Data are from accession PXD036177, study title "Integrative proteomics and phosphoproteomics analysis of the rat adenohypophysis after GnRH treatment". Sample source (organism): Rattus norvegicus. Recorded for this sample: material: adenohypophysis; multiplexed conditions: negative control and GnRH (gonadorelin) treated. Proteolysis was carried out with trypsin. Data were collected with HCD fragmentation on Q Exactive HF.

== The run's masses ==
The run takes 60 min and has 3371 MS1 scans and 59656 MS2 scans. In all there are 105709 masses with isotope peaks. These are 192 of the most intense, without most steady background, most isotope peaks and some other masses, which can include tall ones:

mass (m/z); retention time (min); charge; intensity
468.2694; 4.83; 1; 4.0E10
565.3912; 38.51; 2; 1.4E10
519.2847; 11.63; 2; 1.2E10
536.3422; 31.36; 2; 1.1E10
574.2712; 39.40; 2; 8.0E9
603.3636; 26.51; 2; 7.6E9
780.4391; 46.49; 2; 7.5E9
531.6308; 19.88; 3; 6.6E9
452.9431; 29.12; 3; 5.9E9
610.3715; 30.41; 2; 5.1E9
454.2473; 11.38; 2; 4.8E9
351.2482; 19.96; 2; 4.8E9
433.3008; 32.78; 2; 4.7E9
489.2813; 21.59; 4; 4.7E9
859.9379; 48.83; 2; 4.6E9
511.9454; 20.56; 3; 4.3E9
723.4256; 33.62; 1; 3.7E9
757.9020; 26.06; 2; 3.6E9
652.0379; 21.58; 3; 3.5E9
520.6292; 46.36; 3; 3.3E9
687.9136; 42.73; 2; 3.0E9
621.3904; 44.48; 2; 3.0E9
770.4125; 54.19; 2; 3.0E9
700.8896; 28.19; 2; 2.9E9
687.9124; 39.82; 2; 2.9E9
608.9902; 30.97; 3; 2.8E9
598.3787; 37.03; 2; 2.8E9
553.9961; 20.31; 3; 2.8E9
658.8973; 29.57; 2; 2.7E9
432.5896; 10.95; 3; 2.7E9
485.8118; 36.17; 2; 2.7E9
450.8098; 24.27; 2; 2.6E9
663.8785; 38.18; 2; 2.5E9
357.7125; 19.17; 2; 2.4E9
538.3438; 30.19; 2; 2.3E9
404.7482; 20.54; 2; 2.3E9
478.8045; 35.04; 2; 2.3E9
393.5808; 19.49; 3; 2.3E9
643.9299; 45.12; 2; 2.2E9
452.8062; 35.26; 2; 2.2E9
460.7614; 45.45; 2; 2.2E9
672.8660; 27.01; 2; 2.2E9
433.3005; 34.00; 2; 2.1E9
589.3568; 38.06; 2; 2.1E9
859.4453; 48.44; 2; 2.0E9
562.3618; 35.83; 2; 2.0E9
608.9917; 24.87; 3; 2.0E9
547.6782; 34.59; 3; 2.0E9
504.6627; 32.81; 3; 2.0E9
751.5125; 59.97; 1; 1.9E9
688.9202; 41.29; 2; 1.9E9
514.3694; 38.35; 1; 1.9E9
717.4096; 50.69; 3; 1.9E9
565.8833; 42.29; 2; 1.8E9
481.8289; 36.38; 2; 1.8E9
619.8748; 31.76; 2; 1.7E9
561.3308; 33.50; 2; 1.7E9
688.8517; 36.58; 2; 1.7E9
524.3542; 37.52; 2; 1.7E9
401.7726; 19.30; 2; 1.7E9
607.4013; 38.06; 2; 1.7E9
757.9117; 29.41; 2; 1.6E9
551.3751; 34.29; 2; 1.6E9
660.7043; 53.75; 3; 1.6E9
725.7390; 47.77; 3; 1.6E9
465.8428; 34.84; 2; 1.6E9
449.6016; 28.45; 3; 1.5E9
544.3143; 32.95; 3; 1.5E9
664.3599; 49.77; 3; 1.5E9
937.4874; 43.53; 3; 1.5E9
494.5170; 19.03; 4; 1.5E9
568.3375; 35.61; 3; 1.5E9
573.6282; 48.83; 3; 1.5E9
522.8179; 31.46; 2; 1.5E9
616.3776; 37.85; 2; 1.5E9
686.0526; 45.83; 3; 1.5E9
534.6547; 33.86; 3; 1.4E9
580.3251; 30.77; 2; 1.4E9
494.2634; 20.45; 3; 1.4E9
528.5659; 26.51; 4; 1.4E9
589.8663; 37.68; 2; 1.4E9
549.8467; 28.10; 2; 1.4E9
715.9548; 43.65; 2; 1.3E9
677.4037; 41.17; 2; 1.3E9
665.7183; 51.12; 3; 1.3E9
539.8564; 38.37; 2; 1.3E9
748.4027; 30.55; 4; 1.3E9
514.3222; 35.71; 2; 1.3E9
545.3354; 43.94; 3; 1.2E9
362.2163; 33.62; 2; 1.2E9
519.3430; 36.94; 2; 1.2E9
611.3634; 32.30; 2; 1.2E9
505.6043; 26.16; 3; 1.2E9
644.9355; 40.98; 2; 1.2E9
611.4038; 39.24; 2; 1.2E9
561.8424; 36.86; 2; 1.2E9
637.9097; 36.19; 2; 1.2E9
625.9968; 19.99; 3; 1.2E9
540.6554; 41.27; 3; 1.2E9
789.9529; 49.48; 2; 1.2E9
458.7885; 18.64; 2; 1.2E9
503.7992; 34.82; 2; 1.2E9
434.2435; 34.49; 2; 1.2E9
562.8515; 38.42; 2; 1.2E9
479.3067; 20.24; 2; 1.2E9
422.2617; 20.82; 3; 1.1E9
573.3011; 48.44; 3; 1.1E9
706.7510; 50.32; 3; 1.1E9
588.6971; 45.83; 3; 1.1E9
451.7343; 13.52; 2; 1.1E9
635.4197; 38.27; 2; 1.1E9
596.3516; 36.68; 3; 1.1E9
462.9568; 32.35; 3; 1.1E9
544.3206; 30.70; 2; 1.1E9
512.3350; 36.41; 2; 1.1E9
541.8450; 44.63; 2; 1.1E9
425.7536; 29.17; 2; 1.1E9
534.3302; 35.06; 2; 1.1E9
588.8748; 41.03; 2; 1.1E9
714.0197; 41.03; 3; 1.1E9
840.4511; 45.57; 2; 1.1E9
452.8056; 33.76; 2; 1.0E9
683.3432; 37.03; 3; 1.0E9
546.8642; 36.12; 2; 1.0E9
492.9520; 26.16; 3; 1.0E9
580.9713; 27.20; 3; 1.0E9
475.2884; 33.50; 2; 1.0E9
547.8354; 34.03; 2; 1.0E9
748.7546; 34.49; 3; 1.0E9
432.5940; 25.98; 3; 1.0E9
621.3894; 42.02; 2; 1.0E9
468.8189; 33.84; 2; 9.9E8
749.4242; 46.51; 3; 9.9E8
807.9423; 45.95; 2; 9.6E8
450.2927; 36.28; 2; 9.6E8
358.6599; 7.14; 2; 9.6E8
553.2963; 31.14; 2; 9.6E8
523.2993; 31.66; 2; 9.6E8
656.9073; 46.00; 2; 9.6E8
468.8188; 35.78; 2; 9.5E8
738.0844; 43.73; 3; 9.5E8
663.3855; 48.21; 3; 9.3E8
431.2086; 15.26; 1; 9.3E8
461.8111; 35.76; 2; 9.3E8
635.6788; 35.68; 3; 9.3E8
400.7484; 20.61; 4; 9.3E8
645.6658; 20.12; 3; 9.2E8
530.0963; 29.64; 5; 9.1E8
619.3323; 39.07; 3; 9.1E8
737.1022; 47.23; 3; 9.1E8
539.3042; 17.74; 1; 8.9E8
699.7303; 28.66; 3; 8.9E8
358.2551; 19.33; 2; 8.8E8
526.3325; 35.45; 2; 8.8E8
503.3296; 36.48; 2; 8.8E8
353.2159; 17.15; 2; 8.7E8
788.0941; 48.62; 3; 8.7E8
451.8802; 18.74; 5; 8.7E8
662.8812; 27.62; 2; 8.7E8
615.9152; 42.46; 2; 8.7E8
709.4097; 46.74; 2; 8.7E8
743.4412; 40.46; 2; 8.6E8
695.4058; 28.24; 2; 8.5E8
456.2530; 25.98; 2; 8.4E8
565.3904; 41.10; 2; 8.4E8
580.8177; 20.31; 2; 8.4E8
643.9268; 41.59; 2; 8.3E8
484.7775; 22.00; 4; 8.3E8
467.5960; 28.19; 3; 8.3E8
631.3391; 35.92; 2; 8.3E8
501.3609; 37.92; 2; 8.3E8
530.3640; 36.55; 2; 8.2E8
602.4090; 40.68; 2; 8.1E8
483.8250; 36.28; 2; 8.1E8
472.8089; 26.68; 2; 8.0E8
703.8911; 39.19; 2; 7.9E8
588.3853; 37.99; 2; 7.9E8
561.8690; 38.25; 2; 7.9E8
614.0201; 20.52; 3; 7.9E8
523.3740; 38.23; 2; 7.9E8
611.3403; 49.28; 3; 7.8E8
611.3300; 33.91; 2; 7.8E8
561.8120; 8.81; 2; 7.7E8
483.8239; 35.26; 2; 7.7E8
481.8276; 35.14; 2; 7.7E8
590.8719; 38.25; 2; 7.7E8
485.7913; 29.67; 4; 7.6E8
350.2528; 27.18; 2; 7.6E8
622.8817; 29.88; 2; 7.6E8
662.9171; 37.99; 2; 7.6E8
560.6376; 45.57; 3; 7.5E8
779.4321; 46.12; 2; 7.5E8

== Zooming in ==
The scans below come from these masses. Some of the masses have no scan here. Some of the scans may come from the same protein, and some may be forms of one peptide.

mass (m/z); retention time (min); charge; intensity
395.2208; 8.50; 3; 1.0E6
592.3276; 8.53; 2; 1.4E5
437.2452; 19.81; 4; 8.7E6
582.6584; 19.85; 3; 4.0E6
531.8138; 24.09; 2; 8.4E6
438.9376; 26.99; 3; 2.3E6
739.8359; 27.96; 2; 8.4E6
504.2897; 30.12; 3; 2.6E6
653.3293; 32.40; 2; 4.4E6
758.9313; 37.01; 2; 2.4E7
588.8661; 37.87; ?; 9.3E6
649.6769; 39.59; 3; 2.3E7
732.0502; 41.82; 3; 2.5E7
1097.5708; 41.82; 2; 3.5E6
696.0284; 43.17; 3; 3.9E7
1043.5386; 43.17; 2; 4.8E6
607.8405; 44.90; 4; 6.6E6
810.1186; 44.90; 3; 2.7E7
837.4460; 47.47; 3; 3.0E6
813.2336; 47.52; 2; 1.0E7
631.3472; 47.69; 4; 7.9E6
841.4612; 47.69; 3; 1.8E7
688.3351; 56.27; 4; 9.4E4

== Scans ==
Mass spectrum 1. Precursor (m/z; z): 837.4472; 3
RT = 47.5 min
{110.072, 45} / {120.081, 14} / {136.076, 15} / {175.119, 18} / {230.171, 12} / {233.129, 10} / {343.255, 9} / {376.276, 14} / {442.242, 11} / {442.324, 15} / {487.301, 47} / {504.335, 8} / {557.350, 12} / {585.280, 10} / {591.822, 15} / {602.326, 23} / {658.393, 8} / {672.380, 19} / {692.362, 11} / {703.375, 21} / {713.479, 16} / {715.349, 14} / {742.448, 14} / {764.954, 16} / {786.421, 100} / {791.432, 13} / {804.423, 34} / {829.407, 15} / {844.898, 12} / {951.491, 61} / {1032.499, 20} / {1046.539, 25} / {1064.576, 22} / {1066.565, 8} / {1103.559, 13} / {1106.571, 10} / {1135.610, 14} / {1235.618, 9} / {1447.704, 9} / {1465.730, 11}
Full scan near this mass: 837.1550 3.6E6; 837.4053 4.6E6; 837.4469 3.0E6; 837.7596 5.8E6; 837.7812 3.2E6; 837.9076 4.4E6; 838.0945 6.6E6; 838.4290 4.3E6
Peak identities:
376.276: y1
504.335: y2
1066.565: y7
742.448: b4
591.822: b8 2+
110.072: H immonium
136.076: Y immonium
230.171: whole tag
Best hit: [+229.1629]-VHLYPIDDVYTGMC[+57.0215]LQK[+229.1629] (0.90)

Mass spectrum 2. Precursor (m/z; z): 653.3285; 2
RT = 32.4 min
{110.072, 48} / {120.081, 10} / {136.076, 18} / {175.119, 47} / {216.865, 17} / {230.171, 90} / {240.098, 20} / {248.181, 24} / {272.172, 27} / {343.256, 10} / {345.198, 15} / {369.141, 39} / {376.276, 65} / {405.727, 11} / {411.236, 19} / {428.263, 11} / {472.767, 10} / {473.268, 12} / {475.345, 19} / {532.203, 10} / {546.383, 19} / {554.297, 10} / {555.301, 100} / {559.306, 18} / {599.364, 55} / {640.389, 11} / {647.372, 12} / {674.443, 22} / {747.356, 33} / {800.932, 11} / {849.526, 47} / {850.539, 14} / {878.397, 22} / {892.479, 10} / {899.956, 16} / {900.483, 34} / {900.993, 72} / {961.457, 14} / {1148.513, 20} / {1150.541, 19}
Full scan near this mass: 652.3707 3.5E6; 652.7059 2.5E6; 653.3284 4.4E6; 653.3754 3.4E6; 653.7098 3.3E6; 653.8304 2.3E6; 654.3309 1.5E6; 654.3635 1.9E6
Peak identities:
175.119: y1
428.263: y4
559.306: y5
961.457: y8
345.198: b1
747.356: b4
878.397: b5
411.236: y4-NH3
230.171: whole tag
Best hit: [+229.1629]-DC[+57.0215]IEMPGVR (0.99)

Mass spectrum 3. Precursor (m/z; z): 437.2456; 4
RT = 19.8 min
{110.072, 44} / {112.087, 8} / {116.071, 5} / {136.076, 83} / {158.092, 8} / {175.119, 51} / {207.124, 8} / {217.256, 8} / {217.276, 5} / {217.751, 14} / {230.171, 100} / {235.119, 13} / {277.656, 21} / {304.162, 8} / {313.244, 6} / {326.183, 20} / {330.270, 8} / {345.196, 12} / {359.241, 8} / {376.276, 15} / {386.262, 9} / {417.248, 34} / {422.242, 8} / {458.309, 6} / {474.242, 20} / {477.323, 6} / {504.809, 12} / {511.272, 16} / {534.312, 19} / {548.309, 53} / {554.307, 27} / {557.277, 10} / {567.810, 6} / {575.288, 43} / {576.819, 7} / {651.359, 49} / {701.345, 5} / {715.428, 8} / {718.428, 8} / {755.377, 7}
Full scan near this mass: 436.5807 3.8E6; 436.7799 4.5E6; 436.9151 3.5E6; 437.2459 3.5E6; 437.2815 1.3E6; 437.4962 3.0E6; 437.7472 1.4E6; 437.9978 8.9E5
Peak identities:
175.119: y1
304.162: y2
417.248: y3
554.307: y4
277.656: y4 2+
651.359: y5
326.183: y5 2+
504.809: y6 2+
345.196: b1
474.242: b2
575.288: b3
548.309: b5 2+
158.092: y1-NH3
557.277: b3-H2O
207.124: int. PH-CO
235.119: int. PH
110.072: H immonium
112.087: R-NH3 immonium
136.076: Y immonium
230.171: whole tag
Best hit: [+229.1629]-DETYK[+229.1629]PHLER (0.99)

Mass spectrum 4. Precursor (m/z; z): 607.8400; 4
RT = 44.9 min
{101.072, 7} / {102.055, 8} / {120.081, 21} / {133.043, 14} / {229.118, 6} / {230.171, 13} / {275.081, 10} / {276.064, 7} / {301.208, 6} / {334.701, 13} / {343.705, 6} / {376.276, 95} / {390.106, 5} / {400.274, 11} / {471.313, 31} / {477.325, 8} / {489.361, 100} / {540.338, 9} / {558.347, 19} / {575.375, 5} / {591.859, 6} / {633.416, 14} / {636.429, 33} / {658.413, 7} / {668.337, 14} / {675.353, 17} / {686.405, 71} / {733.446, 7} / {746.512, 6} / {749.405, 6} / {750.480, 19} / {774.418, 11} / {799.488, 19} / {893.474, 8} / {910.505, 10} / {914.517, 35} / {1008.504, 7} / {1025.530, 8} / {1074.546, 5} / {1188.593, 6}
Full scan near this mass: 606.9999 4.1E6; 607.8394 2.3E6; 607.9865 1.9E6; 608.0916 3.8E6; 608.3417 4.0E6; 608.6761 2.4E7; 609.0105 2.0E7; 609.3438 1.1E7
Peak identities:
376.276: y1
477.325: y2
633.416: y4
591.859: y9 2+
675.353: b5
774.418: b6
102.055: E immonium
230.171: whole tag
Best hit: [+229.1629]-TGETGVEETILEGHLGVTK[+229.1629] (0.90)
Likely also present: [+229.1629]-AVASQLDC[+57.0215]NFLK[+229.1629] [z=3] - b2 400.274, b3 471.313, y2 489.361, b4 558.347, y3 636.429, b5 686.405, b6 799.488, y5 910.505, b7 914.517, y6 1025.530, b8 1074.546, b9 1188.593

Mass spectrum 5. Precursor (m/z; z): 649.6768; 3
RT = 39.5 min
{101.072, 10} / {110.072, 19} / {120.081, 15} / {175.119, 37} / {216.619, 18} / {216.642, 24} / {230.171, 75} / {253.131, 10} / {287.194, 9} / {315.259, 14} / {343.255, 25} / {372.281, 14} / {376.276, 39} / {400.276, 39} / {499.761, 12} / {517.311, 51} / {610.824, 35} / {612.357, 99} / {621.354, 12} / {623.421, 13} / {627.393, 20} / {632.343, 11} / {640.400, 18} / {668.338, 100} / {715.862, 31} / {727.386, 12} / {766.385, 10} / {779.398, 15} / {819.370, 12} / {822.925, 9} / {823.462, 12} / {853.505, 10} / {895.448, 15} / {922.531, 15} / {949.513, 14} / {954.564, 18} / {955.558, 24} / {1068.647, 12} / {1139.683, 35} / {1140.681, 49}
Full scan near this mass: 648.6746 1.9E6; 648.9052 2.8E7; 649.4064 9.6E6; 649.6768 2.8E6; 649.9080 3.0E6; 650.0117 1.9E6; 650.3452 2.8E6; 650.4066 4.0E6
Peak identities:
175.119: y1
517.311: y4
632.343: y5
949.513: y8
610.824: y10 2+
668.338: y11 2+
287.194: b1
400.276: b2
612.357: b4
727.386: b5
499.761: b7 2+
715.862: b11 2+
766.385: b12 2+
822.925: b13 2+
372.281: a2
101.072: Q immonium
120.081: F immonium
230.171: whole tag
Best hit: [+229.1629]-GIPDDRDGLFDTIQR (0.99)

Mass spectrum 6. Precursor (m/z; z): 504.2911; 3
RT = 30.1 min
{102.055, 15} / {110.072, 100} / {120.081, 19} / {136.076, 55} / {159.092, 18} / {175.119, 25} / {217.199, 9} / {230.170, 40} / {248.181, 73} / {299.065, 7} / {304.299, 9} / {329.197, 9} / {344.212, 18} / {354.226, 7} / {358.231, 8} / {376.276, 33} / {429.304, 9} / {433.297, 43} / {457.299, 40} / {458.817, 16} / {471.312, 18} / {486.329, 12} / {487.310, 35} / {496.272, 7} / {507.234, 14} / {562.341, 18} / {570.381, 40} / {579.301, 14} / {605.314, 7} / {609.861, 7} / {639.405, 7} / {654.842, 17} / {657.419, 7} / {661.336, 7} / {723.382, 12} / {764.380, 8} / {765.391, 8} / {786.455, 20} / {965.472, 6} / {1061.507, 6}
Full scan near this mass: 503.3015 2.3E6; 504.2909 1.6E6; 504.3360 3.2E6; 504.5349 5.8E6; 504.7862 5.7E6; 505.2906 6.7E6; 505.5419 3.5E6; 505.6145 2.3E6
Peak identities:
376.276: y1
433.297: y2
562.341: y3
358.231: b1
471.312: b2
570.381: b3
657.419: b4
786.455: b5
639.405: b4-H2O
102.055: E immonium
136.076: Y immonium
230.170: whole tag
Best hit: [+229.1629]-QIVSEYEGK[+229.1629] (0.99)

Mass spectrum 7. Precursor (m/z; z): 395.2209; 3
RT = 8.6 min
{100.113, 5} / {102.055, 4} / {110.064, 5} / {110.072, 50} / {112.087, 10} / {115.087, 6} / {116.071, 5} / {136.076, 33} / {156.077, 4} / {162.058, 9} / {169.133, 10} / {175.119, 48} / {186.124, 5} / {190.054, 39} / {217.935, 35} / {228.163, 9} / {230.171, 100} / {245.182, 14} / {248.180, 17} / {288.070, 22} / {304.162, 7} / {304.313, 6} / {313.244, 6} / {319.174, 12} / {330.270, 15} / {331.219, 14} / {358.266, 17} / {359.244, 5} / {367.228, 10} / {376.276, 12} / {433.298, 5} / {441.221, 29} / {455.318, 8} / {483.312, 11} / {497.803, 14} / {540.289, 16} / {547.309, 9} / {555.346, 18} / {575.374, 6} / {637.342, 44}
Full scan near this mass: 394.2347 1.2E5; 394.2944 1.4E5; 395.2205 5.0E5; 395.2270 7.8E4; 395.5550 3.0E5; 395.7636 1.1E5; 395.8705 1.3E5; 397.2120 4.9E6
Peak identities:
175.119: y1
304.162: y2
441.221: y3
540.289: y4
637.342: y5
319.174: y5 2+
497.803: y6 2+
190.054: b1
547.309: b2
483.312: b2-CH4SO
162.058: a1
455.318: int. K[+229.1629]P
102.055: E immonium
110.072: H immonium
112.087: R-NH3 immonium
230.171: whole tag
Best hit: [+42.0106]-M[+15.9949]K[+229.1629]PVHER (0.99)

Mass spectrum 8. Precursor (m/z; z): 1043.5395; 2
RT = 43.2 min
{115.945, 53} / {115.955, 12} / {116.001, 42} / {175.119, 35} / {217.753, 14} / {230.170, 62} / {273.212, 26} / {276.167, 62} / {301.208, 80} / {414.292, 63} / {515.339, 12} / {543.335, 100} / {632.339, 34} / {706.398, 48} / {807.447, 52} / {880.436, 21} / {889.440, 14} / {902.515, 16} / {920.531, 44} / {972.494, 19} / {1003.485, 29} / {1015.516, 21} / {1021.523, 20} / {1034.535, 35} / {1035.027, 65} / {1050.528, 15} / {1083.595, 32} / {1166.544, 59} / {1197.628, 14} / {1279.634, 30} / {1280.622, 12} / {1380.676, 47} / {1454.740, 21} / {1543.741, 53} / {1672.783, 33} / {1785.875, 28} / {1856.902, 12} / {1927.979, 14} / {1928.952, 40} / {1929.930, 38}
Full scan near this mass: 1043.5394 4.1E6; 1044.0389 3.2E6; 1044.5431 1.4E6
Peak identities:
175.119: y1
276.167: y2
632.339: y5
889.440: y7
1003.485: y8
1166.544: y9
1279.634: y10
1380.676: y11
1543.741: y12
1672.783: y13
1785.875: y14
301.208: b1
414.292: b2
543.335: b3
706.398: b4
807.447: b5
920.531: b6
1083.595: b7
1197.628: b8
1454.740: b10
902.515: b6-H2O
273.212: a1
515.339: a3
1034.535: precursor-H2O 2+
1035.027: precursor-NH3 2+
230.170: whole tag
Best hit: [+229.1629]-ALEYTIYNQELNETR (0.99)

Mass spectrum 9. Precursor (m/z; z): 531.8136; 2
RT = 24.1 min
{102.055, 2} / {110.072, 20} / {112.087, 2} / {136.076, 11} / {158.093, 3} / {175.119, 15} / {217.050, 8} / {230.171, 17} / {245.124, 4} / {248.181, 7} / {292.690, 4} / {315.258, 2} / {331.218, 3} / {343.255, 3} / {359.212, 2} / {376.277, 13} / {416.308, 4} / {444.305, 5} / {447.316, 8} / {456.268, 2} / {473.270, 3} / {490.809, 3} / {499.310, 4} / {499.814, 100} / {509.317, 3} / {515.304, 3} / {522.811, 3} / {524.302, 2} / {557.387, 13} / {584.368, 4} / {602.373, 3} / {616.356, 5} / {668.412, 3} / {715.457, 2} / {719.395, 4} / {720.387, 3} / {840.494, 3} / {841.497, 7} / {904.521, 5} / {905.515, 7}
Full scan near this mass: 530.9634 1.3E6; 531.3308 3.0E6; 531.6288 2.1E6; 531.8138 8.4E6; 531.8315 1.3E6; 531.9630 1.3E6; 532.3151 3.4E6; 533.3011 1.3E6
Peak identities:
175.119: y1
331.218: b1
444.305: b2
557.387: b3
158.093: y1-NH3
245.124: y2-NH3
668.412: y6-CH4SO
416.308: a2
499.814: precursor-CH4SO 2+
522.811: precursor-H2O 2+
112.087: R-NH3 immonium
230.171: whole tag
Best hit: [+229.1629]-TILPM[+15.9949]SR (0.95)

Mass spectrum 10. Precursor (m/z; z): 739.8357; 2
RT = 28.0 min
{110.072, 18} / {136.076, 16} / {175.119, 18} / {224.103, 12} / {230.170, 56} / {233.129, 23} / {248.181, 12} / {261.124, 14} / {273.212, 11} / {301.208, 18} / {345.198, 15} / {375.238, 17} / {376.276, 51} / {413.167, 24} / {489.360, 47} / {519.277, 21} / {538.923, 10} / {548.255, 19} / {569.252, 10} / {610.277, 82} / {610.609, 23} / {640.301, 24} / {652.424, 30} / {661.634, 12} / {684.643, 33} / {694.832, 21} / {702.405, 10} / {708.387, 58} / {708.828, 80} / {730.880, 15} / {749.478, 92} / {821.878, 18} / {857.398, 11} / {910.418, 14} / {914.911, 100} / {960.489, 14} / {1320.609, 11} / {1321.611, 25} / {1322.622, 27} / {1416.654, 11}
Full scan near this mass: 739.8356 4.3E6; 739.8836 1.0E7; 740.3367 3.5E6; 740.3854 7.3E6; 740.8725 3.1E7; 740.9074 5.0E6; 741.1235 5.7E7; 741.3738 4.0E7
Peak identities:
175.119: y1
569.252: y4
345.198: b1
910.418: b5
136.076: Y immonium
230.170: whole tag
Best hit: [+229.1629]-DYIC[+57.0215]EYC[+57.0215]AR (0.90)

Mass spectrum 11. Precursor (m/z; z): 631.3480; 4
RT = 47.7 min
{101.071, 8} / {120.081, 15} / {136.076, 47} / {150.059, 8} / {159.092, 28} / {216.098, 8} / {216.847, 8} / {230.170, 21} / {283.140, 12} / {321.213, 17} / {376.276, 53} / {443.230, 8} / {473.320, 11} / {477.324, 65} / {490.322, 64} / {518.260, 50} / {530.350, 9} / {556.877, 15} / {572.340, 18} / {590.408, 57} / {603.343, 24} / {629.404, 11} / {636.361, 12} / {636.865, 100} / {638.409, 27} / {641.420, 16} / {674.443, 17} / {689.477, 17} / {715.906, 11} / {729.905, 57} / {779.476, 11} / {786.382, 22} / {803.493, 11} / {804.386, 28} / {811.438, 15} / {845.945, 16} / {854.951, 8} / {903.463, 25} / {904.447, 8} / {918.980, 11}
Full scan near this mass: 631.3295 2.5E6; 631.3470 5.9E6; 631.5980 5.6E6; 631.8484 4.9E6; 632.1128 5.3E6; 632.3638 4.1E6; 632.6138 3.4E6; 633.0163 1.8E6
Peak identities:
376.276: y1
490.322: y2
674.443: y4
803.493: y5
804.386: b6
903.463: b7
786.382: b6-H2O
216.098: int. GGT
230.170: whole tag
Best hit: [+229.1629]-ETEGGTVLTATTSELEAINK[+229.1629] (0.90)

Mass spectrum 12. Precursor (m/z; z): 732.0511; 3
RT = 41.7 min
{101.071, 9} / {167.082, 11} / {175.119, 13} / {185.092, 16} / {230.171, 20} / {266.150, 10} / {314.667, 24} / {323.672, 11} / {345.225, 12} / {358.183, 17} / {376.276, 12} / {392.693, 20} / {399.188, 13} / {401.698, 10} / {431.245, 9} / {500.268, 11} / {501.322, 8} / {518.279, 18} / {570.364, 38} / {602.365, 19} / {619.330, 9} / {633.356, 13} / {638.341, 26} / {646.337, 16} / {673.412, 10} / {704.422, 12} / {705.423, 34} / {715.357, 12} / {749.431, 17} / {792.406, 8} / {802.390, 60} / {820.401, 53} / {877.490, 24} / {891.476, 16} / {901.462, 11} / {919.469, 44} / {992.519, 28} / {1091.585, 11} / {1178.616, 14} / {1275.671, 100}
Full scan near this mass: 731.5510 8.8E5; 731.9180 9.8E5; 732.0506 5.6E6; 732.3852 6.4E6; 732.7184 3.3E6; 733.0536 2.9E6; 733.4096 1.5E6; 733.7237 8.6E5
Peak identities:
175.119: y1
345.225: y3
602.365: y6
749.431: y7
877.490: y8
992.519: y9
1091.585: y10
1178.616: y11
1275.671: y12
638.341: y12 2+
431.245: b3
518.279: b4
646.337: b5
820.401: b7
919.469: b8
500.268: b4-H2O
715.357: b6-H2O
802.390: b7-H2O
901.462: b8-H2O
792.406: a7
891.476: a8
167.082: int. PS-H2O
185.092: int. PS
399.188: int. PSVD
101.071: Q immonium
230.171: whole tag
Best hit: [+229.1629]-GSGSQSSVPSVDQFTGVGIR (0.99)

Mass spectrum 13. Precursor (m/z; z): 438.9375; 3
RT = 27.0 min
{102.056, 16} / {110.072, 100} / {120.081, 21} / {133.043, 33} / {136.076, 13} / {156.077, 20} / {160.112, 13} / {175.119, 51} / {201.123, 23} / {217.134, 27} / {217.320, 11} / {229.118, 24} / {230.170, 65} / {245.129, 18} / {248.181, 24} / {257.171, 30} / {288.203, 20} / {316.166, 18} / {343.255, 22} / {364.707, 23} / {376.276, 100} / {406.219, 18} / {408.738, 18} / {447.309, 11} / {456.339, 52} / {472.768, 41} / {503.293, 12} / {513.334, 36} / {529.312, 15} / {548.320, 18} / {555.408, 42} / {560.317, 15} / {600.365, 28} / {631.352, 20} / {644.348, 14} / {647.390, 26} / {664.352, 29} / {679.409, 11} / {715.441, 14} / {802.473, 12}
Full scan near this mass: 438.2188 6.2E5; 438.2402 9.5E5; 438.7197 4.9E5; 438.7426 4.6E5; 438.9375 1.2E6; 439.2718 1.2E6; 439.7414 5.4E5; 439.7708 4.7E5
Peak identities:
376.276: y1
513.334: y2
257.171: y2 2+
600.365: y3
343.255: b1
456.339: b2
555.408: b3
715.441: b4
802.473: b5
110.072: H immonium
133.043: C(cam) immonium
230.170: whole tag
Best hit: [+229.1629]-LLVC[+57.0215]SHK[+229.1629] (0.99)

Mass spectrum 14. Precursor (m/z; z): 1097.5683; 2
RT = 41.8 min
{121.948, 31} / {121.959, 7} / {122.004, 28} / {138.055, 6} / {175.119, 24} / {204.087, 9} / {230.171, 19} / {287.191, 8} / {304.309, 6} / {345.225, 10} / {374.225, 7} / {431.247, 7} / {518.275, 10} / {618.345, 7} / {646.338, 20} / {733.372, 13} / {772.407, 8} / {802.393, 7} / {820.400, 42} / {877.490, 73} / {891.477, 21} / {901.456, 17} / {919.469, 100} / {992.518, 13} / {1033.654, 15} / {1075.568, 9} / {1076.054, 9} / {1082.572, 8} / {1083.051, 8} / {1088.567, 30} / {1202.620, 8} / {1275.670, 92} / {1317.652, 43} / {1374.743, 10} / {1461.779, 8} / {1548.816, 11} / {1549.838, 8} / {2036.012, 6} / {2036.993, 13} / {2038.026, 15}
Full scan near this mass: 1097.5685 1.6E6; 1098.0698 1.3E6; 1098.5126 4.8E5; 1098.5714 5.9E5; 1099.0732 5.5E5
The same neutral mass as scan 12, at another charge and at about the same time. Shared peaks include scan 12's b5, b7, b8, y1, y3, y8, y9 and y12.
Peak identities:
175.119: y1
345.225: y3
877.490: y8
992.518: y9
1275.670: y12
1374.743: y13
1461.779: y14
1548.816: y15
287.191: b1
374.225: b2
431.247: b3
518.275: b4
646.338: b5
733.372: b6
820.400: b7
919.469: b8
1202.620: b11
1317.652: b12
802.393: b7-H2O
901.456: b8-H2O
618.345: a5
891.477: a8
1088.567: precursor-H2O 2+
230.171: whole tag
Best hit: [+229.1629]-GSGSQSSVPSVDQFTGVGIR (0.99)

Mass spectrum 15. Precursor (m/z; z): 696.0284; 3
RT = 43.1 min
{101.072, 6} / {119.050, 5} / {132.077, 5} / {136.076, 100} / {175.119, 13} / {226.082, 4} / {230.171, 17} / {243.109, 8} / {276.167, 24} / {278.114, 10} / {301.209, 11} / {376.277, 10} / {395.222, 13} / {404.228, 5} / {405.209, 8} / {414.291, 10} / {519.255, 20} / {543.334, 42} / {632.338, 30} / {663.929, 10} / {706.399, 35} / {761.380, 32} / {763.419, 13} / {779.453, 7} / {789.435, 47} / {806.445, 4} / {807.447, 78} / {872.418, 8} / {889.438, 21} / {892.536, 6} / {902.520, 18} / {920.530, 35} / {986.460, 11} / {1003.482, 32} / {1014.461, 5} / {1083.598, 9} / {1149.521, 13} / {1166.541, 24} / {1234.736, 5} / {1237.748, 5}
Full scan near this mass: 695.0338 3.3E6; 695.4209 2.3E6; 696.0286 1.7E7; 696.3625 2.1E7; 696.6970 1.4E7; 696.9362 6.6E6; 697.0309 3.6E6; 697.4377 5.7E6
The same neutral mass as scan 8, in a different charge state and at about the same time. The peaks in common include that scan's b6, b7, y1, y2, y5, y7, y8 and y9.
Peak identities:
175.119: y1
276.167: y2
405.209: y3
519.255: y4
632.338: y5
761.380: y6
889.438: y7
1003.482: y8
1166.541: y9
301.209: b1
414.291: b2
543.334: b3
706.399: b4
807.447: b5
920.530: b6
1083.598: b7
872.418: y7-NH3
986.460: y8-NH3
1149.521: y9-NH3
789.435: b5-H2O
902.520: b6-H2O
779.453: a5
892.536: a6
243.109: int. NQ
278.114: int. YN
101.072: Q immonium
136.076: Y immonium
230.171: whole tag
Best hit: [+229.1629]-ALEYTIYNQELNETR (0.99)

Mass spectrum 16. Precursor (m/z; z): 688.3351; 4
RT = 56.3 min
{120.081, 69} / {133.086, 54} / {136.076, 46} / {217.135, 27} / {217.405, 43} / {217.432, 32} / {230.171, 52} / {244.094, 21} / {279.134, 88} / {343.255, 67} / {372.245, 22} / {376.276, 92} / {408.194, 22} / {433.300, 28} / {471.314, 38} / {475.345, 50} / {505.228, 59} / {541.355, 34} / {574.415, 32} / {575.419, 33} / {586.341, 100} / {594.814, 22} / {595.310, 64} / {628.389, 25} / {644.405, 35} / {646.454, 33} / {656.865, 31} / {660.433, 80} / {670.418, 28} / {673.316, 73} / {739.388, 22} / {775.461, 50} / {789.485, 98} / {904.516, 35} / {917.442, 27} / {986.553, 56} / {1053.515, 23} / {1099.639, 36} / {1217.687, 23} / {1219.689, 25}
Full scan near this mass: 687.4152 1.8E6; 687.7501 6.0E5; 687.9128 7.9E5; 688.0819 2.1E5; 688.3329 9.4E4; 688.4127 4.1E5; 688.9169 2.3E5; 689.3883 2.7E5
Peak identities:
739.388: y6
1053.515: y9
505.228: b2
673.316: b4
917.442: b6
120.081: F immonium
136.076: Y immonium
230.171: whole tag
Best hit: [+229.1629]-C[+57.0215]DPAPFYLFDEIDQALDAQHR (0.90)

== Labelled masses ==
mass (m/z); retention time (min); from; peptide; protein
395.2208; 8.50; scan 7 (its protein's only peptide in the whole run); [+42.0106]-M[+15.9949]K[+229.1629]PVHER; Atxn1l (rests on one peptide)
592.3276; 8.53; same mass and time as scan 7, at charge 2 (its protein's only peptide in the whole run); [+42.0106]-M[+15.9949]K[+229.1629]PVHER; Atxn1l (rests on one peptide)
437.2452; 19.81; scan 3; [+229.1629]-DETYK[+229.1629]PHLER; Zfp91
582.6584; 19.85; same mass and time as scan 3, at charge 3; [+229.1629]-DETYK[+229.1629]PHLER; Zfp91
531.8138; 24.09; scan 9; [+229.1629]-TILPM[+15.9949]SR; Usp9x
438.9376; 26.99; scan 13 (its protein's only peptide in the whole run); [+229.1629]-LLVC[+57.0215]SHK[+229.1629]; Znfx1 (rests on one peptide)
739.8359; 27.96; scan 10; [+229.1629]-DYIC[+57.0215]EYC[+57.0215]AR; Zfp91
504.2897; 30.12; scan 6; [+229.1629]-QIVSEYEGK[+229.1629]; Ccdc93
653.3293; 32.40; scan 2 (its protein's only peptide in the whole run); [+229.1629]-DC[+57.0215]IEMPGVR; Lman2l (rests on one peptide)
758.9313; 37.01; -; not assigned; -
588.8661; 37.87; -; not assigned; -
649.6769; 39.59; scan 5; [+229.1629]-GIPDDRDGLFDTIQR; Usp9x
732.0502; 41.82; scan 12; [+229.1629]-GSGSQSSVPSVDQFTGVGIR; Smc3
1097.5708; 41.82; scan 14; [+229.1629]-GSGSQSSVPSVDQFTGVGIR; Smc3
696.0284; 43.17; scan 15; [+229.1629]-ALEYTIYNQELNETR; Smc3
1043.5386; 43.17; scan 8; [+229.1629]-ALEYTIYNQELNETR; Smc3
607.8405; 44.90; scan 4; [+229.1629]-TGETGVEETILEGHLGVTK[+229.1629]; Usp9x
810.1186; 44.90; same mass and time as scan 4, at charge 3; [+229.1629]-TGETGVEETILEGHLGVTK[+229.1629]; Usp9x
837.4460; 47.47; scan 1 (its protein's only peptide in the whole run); [+229.1629]-VHLYPIDDVYTGMC[+57.0215]LQK[+229.1629]; B3gnt2 (rests on one peptide)
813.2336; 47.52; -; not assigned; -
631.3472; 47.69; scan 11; [+229.1629]-ETEGGTVLTATTSELEAINK[+229.1629]; Smc3 (or a close relative)
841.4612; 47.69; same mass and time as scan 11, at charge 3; [+229.1629]-ETEGGTVLTATTSELEAINK[+229.1629]; Smc3 (or a close relative)
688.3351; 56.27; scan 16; [+229.1629]-C[+57.0215]DPAPFYLFDEIDQALDAQHR; Smc3

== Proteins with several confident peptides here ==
- Scans 3 and 10: 2 peptides of E3 ubiquitin-protein ligase ZFP91 (Zfp91, F1MAJ8). These scans cover residues 230-239 and 369-377 of its 568 residues.
- Scans 4, 5 and 9: 3 peptides of ubiquitinyl hydrolase 1 (Usp9x, A0A0G2K2C7). These scans cover residues 878-884, 1422-1440 and 2366-2380 of its 2559 residues.
- Scans 8, 11, 12, 14, 15 and 16: 4 peptides of Structural maintenance of chromosomes protein 3 (Smc3, P97690). These scans cover residues 222-236, 852-871, 1080-1099 and 1134-1154 of its 1191 residues. 1 of the peptides could also come from a close relative.